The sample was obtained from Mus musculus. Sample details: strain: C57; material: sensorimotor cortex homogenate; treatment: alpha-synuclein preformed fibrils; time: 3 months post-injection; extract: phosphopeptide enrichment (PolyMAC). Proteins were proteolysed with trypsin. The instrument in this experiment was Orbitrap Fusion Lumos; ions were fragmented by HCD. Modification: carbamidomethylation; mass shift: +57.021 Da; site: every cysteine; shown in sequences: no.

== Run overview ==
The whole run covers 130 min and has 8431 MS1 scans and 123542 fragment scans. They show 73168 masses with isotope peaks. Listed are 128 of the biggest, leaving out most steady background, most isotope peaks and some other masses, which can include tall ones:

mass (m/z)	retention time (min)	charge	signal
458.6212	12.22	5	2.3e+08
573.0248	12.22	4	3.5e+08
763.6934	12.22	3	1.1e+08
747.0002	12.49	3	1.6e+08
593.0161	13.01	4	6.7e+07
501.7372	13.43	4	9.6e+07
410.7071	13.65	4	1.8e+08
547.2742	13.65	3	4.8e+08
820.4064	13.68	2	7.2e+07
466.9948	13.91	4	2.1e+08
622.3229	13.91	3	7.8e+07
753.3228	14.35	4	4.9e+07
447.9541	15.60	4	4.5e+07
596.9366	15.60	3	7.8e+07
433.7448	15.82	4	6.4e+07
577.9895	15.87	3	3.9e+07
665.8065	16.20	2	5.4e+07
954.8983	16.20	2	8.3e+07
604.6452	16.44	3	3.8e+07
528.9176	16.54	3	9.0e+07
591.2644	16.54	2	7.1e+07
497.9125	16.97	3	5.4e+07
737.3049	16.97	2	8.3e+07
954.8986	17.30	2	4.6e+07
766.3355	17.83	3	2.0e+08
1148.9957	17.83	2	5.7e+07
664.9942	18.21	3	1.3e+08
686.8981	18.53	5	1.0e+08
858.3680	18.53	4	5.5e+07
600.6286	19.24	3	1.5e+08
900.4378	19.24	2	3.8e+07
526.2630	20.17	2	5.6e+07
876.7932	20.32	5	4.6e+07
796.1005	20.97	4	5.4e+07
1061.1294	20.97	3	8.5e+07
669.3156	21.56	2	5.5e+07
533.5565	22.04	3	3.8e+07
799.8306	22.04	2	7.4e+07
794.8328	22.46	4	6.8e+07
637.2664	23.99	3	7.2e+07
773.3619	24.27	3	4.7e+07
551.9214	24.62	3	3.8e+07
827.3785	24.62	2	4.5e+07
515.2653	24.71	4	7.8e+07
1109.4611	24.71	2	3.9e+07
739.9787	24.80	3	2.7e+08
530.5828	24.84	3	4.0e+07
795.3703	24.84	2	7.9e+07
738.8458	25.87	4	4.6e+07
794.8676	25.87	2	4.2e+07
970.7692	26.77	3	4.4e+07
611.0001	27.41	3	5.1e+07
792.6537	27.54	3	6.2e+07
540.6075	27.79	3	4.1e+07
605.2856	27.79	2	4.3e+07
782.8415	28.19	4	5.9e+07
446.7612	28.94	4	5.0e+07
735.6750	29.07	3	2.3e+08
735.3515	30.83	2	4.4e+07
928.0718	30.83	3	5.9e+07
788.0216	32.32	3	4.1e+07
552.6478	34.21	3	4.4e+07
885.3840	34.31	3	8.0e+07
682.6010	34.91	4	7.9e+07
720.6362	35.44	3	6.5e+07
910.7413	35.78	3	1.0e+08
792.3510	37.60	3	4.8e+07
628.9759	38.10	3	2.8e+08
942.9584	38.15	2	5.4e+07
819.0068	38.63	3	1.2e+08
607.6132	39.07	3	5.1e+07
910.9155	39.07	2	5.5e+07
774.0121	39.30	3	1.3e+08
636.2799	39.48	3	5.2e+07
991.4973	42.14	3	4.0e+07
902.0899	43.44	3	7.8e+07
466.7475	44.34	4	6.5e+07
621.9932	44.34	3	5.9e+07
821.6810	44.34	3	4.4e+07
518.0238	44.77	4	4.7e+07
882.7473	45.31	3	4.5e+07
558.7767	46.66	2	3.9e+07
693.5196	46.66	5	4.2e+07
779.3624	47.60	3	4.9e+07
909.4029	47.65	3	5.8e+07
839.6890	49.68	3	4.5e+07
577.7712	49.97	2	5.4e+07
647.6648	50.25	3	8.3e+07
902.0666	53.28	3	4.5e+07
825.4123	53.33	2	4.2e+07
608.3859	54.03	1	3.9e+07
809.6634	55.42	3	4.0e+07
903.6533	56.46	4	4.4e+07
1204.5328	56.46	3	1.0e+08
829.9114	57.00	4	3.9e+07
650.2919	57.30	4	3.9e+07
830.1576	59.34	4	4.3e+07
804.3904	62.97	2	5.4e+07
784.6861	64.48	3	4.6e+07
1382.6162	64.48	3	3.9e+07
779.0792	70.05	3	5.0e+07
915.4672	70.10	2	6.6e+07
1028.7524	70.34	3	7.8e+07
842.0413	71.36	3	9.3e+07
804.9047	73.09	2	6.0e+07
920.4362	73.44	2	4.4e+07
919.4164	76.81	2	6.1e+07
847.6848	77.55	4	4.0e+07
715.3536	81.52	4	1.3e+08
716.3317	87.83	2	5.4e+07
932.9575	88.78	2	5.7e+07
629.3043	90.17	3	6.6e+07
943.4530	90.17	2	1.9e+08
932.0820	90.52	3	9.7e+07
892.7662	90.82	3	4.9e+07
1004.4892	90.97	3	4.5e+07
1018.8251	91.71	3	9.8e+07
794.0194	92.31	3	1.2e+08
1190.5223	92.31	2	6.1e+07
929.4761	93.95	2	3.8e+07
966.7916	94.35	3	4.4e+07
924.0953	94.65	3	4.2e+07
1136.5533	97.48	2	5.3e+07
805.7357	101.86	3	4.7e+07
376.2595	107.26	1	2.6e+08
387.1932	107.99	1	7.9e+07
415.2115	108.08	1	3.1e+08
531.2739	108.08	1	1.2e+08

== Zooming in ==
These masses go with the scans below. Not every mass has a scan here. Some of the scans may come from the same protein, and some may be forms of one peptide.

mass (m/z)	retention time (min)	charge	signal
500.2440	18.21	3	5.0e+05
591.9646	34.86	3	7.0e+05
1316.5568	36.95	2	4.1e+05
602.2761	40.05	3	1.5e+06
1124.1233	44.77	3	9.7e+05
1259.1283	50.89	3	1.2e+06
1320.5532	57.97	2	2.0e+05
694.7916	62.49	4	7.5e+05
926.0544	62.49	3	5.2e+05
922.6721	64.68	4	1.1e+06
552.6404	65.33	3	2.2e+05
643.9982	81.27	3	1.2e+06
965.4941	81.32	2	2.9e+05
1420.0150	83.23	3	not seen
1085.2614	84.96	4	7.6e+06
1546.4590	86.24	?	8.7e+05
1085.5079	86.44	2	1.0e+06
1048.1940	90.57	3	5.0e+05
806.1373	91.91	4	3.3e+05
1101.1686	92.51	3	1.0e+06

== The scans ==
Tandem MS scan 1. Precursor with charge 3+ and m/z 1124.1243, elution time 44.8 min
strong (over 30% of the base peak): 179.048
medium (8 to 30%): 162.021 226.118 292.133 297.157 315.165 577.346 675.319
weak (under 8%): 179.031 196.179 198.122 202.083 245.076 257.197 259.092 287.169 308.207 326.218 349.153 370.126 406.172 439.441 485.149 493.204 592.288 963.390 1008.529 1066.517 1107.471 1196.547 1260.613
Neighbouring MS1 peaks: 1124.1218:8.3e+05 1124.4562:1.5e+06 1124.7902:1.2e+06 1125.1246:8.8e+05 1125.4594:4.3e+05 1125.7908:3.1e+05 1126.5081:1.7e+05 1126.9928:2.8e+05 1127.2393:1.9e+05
Peak assignments:
179.048: y1 +C
292.133: y2 +L
349.153: y3 +G
406.172: y4 +G
493.204: y5 +S
257.197: b2 +KK
592.288: b5 +S(+79.97)PA
326.218: b3-H3PO4
675.319: b6-H3PO4
198.122: int. PQ-CO
202.083: int. SGG
226.118: int. PQ
245.076: int. ED
259.092: int. EE
297.157: int. PQA
315.165: int. SGGL
Possible sequences:
* KKS(+79.97)PAT(+79.97)PQAKPDGAAGM(+15.99)AAEEEEDEYSGGLC, moderate, 80%
* KKS(+79.97)PATPQAKPDGAAGM(+15.99)AAEEEEDEY(+79.97)SGGLC, very low, 5%
Positional isomers that this scan does not fully resolve.

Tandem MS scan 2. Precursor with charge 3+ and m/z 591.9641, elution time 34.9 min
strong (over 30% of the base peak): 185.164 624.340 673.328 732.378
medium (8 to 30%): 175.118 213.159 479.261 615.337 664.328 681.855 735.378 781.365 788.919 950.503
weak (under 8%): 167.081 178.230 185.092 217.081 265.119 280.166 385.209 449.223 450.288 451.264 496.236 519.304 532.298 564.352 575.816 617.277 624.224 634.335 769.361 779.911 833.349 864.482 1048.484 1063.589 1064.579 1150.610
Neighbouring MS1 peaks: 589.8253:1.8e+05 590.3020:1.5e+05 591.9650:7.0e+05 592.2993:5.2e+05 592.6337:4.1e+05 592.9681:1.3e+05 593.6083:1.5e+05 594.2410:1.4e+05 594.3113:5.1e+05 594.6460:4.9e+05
Peak assignments:
175.118: y1 +R
450.288: y3 +FK
617.277: y4 +S(+79.97)
833.349: y6 +TD
1048.484: y8 +SK
673.328: y11++ +PSL
781.365: y13++ +TD
213.159: b2 +VI
519.304: y4-H3PO4
634.335: y5-H3PO4
735.378: y6-H3PO4
950.503: y8-H3PO4
1063.589: y9-H3PO4
532.298: y9-H3PO4++
1150.610: y10-H3PO4
575.816: y10-H3PO4++
624.340: y11-H3PO4++
664.328: y11-H2O++
681.855: y12-H3PO4++
732.378: y13-H3PO4++
788.919: y14-H3PO4++
185.164: a2
167.081: int. PS-H2O
185.092: int. PS
217.081: int. TD
385.209: int. PSLS
Possible sequences:
* VITDPSLSKTDS(+79.97)FKR, very high, 99%

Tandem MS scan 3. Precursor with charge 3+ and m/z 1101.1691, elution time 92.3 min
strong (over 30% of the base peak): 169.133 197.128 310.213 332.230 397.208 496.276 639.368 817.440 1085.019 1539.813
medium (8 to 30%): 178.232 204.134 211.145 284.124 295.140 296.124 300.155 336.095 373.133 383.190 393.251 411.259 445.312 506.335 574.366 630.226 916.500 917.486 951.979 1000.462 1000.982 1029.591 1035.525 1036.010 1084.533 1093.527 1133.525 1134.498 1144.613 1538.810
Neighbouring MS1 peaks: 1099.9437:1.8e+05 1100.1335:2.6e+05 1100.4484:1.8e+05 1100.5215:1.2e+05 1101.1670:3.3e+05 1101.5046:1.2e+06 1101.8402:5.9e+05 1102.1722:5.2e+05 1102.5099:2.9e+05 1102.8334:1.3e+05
Peak assignments:
204.134: y2 +GK
332.230: y3 +K
445.312: y4 +L
817.440: y7 +NEE
916.500: y8 +V
1029.591: y9 +L
1144.613: y10 +D
300.155: b3 +ADL
397.208: b4 +P
496.276: b5 +V
1538.810: y14-H3PO4
1093.527: y20-H3PO4++
284.124: int. DPA
310.213: int. LPV
336.095: int. PAS(+79.97)
373.133: int. NEE
1539.813: y14-H3PO4 13C
Possible sequences:
* ADLPVIT(+79.97)IDPAS(+79.97)PQSPES(+79.97)VDLVNEELKGK, very low, 25%
* ADLPVIT(+79.97)IDPASPQS(+79.97)PES(+79.97)VDLVNEELKGK, very low, 25%
* ADLPVIT(+79.97)IDPAS(+79.97)PQS(+79.97)PESVDLVNEELKGK, very low, 25%
* ADLPVITIDPAS(+79.97)PQS(+79.97)PES(+79.97)VDLVNEELKGK, very low, 10%
Positional isomers that this scan does not fully resolve.

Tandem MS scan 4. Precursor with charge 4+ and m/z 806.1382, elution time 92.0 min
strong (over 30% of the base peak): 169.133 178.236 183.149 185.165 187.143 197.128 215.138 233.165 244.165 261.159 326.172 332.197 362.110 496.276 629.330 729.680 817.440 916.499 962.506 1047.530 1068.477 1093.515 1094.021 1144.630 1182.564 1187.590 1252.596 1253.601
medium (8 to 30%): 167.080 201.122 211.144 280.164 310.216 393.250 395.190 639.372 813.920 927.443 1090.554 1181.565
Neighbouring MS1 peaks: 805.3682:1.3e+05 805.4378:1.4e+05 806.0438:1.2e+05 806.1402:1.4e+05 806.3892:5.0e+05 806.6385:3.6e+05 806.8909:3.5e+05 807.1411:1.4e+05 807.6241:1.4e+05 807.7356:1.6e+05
Peak assignments:
817.440: y7
916.499: y8 +V
1144.630: y10 +DL
496.276: b5
1093.515: y20-H3PO4++
1094.021: y20-H3PO4++ 13C
Possible sequences:
* ADLPVITIDPAS(+79.97)PQS(+79.97)PESVDLVNEELKGK, low, 50%

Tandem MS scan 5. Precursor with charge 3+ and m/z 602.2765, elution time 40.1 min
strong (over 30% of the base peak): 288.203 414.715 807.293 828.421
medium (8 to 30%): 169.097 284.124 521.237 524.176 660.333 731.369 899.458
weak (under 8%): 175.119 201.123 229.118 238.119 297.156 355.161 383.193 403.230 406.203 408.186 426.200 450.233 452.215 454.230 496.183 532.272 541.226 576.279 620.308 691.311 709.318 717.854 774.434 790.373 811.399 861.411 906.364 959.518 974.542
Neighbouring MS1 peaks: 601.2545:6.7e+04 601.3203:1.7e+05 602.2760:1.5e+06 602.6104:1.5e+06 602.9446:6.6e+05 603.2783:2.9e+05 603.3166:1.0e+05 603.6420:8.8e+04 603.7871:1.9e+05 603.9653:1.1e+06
Peak assignments:
175.119: y1 +R
288.203: y2 +L
403.230: y3 +D
532.272: y4 +E
660.333: y5 +Q
731.369: y6 +A
828.421: y7 +P
414.715: y7++
899.458: y8 +A
450.233: y8++
524.176: b5
807.293: b8 +PAD
906.364: b9 +V
811.399: y7-NH3
406.203: y7-NH3++
355.161: b4-H3PO4
426.200: b5-H3PO4
709.318: b8-H3PO4
496.183: a5
169.097: int. PA
201.123: int. DL-CO
229.118: int. DL
284.124: int. PAD
297.156: int. PAQ
383.193: int. PADV
452.215: int. PAPAD
454.230: int. PADVA
541.226: int. PAQED
Possible sequences:
* STS(+79.97)PAPADVAPAQEDLR, moderate, 70%
* S(+79.97)TSPAPADVAPAQEDLR, very low, 15%
* ST(+79.97)SPAPADVAPAQEDLR, very low, 10%
Positional isomers that this scan does not fully resolve.

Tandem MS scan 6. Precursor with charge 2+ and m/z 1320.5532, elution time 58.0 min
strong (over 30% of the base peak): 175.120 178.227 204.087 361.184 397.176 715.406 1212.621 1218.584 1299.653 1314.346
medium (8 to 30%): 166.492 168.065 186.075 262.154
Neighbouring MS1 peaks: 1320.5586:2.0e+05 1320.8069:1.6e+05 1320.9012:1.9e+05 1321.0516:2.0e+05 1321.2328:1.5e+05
Peak assignments:
175.120: y1 +R
361.184: y3 +GE
715.406: y6 +QLL
1212.621: y11
1299.653: y12 +S
Possible sequences:
* DSDQVAQS(+79.97)DGEESPAAEEQLLGER, very low, 30%
* DS(+79.97)DQVAQSDGEESPAAEEQLLGER, very low, 25%
Positional isomers that this scan does not fully resolve.

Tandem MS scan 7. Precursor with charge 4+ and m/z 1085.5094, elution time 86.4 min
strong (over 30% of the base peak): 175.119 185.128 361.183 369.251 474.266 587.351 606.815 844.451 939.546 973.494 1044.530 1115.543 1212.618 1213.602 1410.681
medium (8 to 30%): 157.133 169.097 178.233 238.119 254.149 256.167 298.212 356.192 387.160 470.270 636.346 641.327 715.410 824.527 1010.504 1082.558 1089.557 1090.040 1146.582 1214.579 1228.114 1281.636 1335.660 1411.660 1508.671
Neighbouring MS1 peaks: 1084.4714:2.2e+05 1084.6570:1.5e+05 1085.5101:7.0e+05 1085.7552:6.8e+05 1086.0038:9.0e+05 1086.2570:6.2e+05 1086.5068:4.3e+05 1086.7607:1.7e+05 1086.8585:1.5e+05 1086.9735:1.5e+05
Peak assignments:
175.119: y1 +R
361.183: y3 +GE
474.266: y4 +L
587.351: y5 +L
715.410: y6 +Q
844.451: y7 +E
973.494: y8 +E
1044.530: y9 +A
1212.618: y11 +PA
606.815: y11++
1508.671: y13 +ES(+79.97)
185.128: b2 +IA
298.212: b3 +L
369.251: b4 +A
824.527: b8
939.546: b9 +D
1281.636: y12-H3PO4
641.327: y12-H3PO4++
1410.681: y13-H3PO4
1213.602: b23-NH3++
157.133: a2
169.097: int. PA
256.167: int. ALA
Possible sequences:
* IALALN(+0.98)KVDGPDVALKDS(+79.97)DQVAQSDGEES(+79.97)PAAEEQLLGER, moderate, 80%

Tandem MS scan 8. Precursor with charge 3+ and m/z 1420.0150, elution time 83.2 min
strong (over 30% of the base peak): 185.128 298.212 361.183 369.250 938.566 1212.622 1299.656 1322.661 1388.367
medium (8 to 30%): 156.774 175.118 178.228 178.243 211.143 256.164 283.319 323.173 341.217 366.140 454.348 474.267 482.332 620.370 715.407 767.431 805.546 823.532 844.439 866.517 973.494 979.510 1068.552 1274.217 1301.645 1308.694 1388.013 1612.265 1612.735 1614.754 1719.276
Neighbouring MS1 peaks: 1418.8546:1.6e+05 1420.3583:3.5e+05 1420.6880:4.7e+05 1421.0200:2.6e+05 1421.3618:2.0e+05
Peak assignments:
175.118: y1 +R
361.183: y3 +GE
474.267: y4 +L
715.407: y6 +QL
844.439: y7 +E
973.494: y8 +E
1212.622: y11 +PAA
1299.656: y12 +S
1614.754: y15 +GEE
185.128: b2 +IA
298.212: b3 +L
369.250: b4 +A
482.332: b5 +L
823.532: b8 +NKV
938.566: b9 +D
1322.661: b25++
256.164: int. ALA
Possible sequences:
* IALALNKVDGPDVALKDS(+79.97)DQVAQSDGEESPAAEEQLLGER, low, 50%
* IALALNKVDGPDVALKDSDQVAQS(+79.97)DGEESPAAEEQLLGER, low, 40%
Positional isomers that this scan does not fully resolve.

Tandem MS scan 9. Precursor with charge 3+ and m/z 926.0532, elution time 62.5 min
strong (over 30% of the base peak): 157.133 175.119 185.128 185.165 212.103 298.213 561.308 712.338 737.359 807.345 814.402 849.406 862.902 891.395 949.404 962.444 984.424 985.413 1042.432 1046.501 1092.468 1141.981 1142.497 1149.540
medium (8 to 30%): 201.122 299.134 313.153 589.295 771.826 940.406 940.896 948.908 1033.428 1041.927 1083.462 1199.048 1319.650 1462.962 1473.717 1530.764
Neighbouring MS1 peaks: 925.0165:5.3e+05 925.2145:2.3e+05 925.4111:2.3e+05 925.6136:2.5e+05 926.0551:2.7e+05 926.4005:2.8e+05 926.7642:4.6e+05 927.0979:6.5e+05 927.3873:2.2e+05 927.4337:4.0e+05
Peak assignments:
175.119: y1 +R
962.444: y7
185.128: b2 +LA
298.213: b3 +L
771.826: y13-H3PO4++
807.345: y14-H3PO4++
1033.428: y18-H3PO4++
157.133: a2
Possible sequences:
* LALVTDADS(+79.97)VAS(+79.97)AMHGDSHDRYER, low, 55%
* LALVT(+79.97)DADSVAS(+79.97)AMHGDSHDRYER, very low, 30%
Positional isomers that this scan does not fully resolve.

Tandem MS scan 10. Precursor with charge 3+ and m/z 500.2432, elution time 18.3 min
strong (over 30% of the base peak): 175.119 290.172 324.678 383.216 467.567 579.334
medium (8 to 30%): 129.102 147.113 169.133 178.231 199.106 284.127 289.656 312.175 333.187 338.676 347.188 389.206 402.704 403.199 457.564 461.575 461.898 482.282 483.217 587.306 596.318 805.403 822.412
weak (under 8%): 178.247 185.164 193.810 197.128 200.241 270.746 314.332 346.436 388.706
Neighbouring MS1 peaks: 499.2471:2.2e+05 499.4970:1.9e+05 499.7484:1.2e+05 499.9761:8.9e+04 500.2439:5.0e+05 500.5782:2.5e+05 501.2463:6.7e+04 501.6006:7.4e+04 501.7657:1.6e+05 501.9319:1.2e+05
Peak assignments:
175.119: y1 +R
312.175: y2 +H
383.216: y3 +A
482.282: y4 +V
579.334: y5 +P
290.172: y5++
596.318: b5-H3PO4
347.188: b6-H3PO4++
822.412: b7-H3PO4
169.133: int. PV-CO
197.128: int. PV
Possible sequences:
* QERLS(+79.97)PEPVAHR, very high, 99%

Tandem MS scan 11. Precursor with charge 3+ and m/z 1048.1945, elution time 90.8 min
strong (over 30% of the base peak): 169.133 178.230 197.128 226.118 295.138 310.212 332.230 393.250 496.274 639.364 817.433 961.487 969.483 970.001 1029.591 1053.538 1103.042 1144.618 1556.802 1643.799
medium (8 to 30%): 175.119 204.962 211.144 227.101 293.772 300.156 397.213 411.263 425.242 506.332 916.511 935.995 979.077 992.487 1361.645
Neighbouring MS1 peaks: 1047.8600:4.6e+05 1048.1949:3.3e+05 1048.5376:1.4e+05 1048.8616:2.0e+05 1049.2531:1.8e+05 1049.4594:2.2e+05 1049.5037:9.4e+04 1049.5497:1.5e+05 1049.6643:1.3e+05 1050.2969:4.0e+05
Peak assignments:
332.230: y3 +KGK
817.433: y7
916.511: y8 +V
1029.591: y9 +L
1144.618: y10 +D
1556.802: y14
300.156: b3 +ADL
397.213: b4 +P
496.274: b5 +V
969.483: y18-H3PO4++
1053.538: y20-H3PO4++
310.212: int. LPV
411.263: int. PVIT
425.242: int. DLPV
Possible sequences:
* ADLPVITIDPASPQS(+79.97)PESVDLVNEELKGK with an M+1 precursor, low, 55%
* ADLPVITIDPAS(+79.97)PQSPESVDLVNEELKGK with an M+1 precursor, very low, 35%
Positional isomers that this scan does not fully resolve.

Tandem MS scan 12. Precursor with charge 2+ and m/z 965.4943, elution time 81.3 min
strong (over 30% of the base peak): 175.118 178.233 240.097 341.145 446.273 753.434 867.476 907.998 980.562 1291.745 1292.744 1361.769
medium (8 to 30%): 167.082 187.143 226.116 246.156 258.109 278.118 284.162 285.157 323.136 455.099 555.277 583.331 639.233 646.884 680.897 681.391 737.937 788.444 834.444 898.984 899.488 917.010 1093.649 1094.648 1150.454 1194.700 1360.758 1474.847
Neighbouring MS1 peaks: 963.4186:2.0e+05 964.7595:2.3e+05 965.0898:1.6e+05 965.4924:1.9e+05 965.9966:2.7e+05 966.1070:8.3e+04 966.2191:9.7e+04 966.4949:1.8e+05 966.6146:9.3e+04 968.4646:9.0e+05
Peak assignments:
175.118: y1 +R
246.156: y2 +A
446.273: y4 +SI
583.331: y5 +H
753.434: y7 +GL
867.476: y8 +N
980.562: y9 +I
1093.649: y10 +I
1194.700: y11 +T
1291.745: y12 +P
258.109: b2 +EQ
639.233: b5 +TLS(+79.97)
1360.758: y13-H3PO4
680.897: y13-H3PO4++
240.097: b2-H2O
341.145: b3-H2O
285.157: int. ING
1094.648: y10 13C
1292.744: y12 13C
1361.769: y13-H3PO4 13C
Possible sequences:
* EQTLS(+79.97)PTIINGLHSIAR, very high, 98%

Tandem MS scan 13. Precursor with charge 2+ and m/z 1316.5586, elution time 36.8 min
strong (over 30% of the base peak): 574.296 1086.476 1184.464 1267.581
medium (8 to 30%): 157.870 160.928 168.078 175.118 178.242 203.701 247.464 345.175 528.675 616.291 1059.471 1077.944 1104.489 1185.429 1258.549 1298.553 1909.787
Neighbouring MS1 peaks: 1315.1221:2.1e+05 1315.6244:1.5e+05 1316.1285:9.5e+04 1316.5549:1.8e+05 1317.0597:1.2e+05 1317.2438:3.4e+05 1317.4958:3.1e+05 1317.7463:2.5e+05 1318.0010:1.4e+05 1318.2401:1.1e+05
Peak assignments:
175.118: y1 +R
574.296: y5
1184.464: y11
345.175: b3 +SKE
616.291: b6 +PSS
1086.476: y11-H3PO4
Possible sequences:
* SKEPSSPGTDDVFTPGSSDS(+79.97)PSSQR, low, 50%
* SKEPSSPGTDDVFTPGSS(+79.97)DSPSSQR, very low, 5%
Positional isomers that this scan does not fully resolve.

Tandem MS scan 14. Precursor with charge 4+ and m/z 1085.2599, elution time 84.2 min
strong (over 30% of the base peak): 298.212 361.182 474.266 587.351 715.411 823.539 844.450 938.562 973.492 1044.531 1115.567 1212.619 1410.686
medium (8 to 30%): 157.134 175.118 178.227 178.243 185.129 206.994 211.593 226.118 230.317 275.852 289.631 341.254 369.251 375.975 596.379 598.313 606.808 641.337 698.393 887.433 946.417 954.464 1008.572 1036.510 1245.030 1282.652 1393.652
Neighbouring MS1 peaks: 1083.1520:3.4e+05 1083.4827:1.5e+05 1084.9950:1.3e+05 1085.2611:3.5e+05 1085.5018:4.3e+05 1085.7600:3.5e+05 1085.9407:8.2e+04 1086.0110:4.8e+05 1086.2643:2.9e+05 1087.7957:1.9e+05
Peak assignments:
175.118: y1 +R
361.182: y3 +GE
474.266: y4 +L
587.351: y5 +L
715.411: y6 +Q
844.450: y7 +E
973.492: y8 +E
1044.531: y9 +A
1115.567: y10 +A
1212.619: y11 +P
606.808: y11++
185.129: b2 +IA
298.212: b3 +L
369.251: b4 +A
596.379: b6 +LN
823.539: b8 +KV
938.562: b9 +D
1410.686: y13-H3PO4
157.134: a2
341.254: a4
Possible sequences:
* IALALNKVDGPDVALKDS(+79.97)DQVAQSDGEES(+79.97)PAAEEQLLGER, low, 45%
* IALALNKVDGPDVALKDSDQVAQS(+79.97)DGEES(+79.97)PAAEEQLLGER, low, 40%
* IALALNKVDGPDVALKDS(+79.97)DQVAQS(+79.97)DGEESPAAEEQLLGER, very low, 5%
Positional isomers that this scan does not fully resolve.

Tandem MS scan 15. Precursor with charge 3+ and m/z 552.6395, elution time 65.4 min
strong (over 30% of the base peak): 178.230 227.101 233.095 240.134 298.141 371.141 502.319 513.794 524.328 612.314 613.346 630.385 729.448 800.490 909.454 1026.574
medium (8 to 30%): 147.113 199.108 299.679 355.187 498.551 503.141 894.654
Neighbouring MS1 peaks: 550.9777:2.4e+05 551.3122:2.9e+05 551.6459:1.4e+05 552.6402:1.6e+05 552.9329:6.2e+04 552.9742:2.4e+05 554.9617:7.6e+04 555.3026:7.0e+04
Peak assignments:
147.113: y1 +K
502.319: y4 +LIE
630.385: y5 +Q
729.448: y6 +V
800.490: y7 +A
1026.574: y9 +PE
513.794: y9++
613.346: y5-NH3
371.141: b3-H2O
612.314: b5-H2O
355.187: b6-H2O++
909.454: b8-H2O
233.095: a2
199.108: int. PE-CO
227.101: int. PE
298.141: int. PEA
Possible sequences:
* EMQKLPEAVQLIEK, high, 90%

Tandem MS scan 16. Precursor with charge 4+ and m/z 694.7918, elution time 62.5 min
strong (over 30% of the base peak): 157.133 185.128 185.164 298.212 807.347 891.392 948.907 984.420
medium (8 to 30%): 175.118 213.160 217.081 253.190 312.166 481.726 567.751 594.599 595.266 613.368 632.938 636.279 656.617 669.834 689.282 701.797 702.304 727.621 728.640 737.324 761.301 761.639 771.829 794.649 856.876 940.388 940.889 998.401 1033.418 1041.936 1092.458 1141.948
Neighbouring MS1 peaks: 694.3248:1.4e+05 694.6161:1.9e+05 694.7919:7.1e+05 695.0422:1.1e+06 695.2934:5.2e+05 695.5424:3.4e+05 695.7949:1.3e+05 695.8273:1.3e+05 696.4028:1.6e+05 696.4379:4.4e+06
Peak assignments:
175.118: y1 +R
312.166: y4++ +RYE
481.726: y7++ +SHD
567.751: y9++ +GD
636.279: y10++ +H
701.797: y11++ +M
737.324: y12++ +A
185.128: b2 +LA
298.212: b3 +L
771.829: y13-H3PO4++
807.347: y14-H3PO4++
856.876: y15-H3PO4++
940.388: y16-H3PO4++
1033.418: y18-H3PO4++
157.133: a2
185.164: int. LV-CO
213.160: int. LV
217.081: int. TD
702.304: y11++ 13C
940.889: y16-H3PO4++ 13C
Possible sequences:
* LALVTDADS(+79.97)VAS(+79.97)AMHGDSHDRYER, high, 95%

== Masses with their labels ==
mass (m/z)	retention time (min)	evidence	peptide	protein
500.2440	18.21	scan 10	QERLS(+79.97)PEPVAHR	Snip1
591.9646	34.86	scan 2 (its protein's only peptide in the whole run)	VITDPSLSKTDS(+79.97)FKR	Birc6 (rests on one peptide)
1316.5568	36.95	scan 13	SKEPSSPGTDDVFTPGSSDS(+79.97)PSSQR (uncertain)	Slc9a1, if the peptide is right
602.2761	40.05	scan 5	STS(+79.97)PAPADVAPAQEDLR (site uncertain)	G3bp1
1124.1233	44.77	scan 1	KKS(+79.97)PAT(+79.97)PQAKPDGAAGM(+15.99)AAEEEEDEYSGGLC (site uncertain)	Napg
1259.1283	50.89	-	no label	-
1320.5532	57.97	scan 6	DSDQVAQS(+79.97)DGEESPAAEEQLLGER (only a guess)	Sec31a, if the peptide is right
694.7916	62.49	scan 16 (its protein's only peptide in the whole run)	LALVTDADS(+79.97)VAS(+79.97)AMHGDSHDRYER	Tmem63b (rests on one peptide)
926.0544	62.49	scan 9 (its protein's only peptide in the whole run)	LALVTDADS(+79.97)VAS(+79.97)AMHGDSHDRYER (site uncertain)	Tmem63b (rests on one peptide)
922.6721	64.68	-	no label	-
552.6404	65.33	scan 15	EMQKLPEAVQLIEK	Napg
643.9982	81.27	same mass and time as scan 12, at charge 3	EQTLS(+79.97)PTIINGLHSIAR	Sec31a
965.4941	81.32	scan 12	EQTLS(+79.97)PTIINGLHSIAR	Sec31a
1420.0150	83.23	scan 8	IALALNKVDGPDVALKDS(+79.97)DQVAQSDGEESPAAEEQLLGER (site uncertain)	Sec31a
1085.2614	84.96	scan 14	IALALNKVDGPDVALKDS(+79.97)DQVAQSDGEES(+79.97)PAAEEQLLGER (site uncertain)	Sec31a
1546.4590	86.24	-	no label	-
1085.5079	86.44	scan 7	IALALN(+0.98)KVDGPDVALKDS(+79.97)DQVAQSDGEES(+79.97)PAAEEQLLGER (uncertain)	Sec31a, if the peptide is right
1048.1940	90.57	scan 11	ADLPVITIDPASPQS(+79.97)PESVDLVNEELKGK with an M+1 precursor (site uncertain)	Slc9a1
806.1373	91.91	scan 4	ADLPVITIDPAS(+79.97)PQS(+79.97)PESVDLVNEELKGK (only a guess)	Slc9a1, if the peptide is right
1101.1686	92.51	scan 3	ADLPVIT(+79.97)IDPAS(+79.97)PQSPES(+79.97)VDLVNEELKGK (site uncertain)	Slc9a1

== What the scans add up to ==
- Scans 1 and 15: 2 peptides of Gamma-soluble NSF attachment protein (Napg, Q9CWZ7). These scans cover residues 87-100 and 282-312 of its 312 residues.
- Scans 8, 12 and 14: 2 peptides of Protein transport protein Sec31A (Sec31a, Q3UPL0). These scans cover residues 503-542 and 1169-1185 of its 1230 residues. Scans 6 and 7 may belong here too.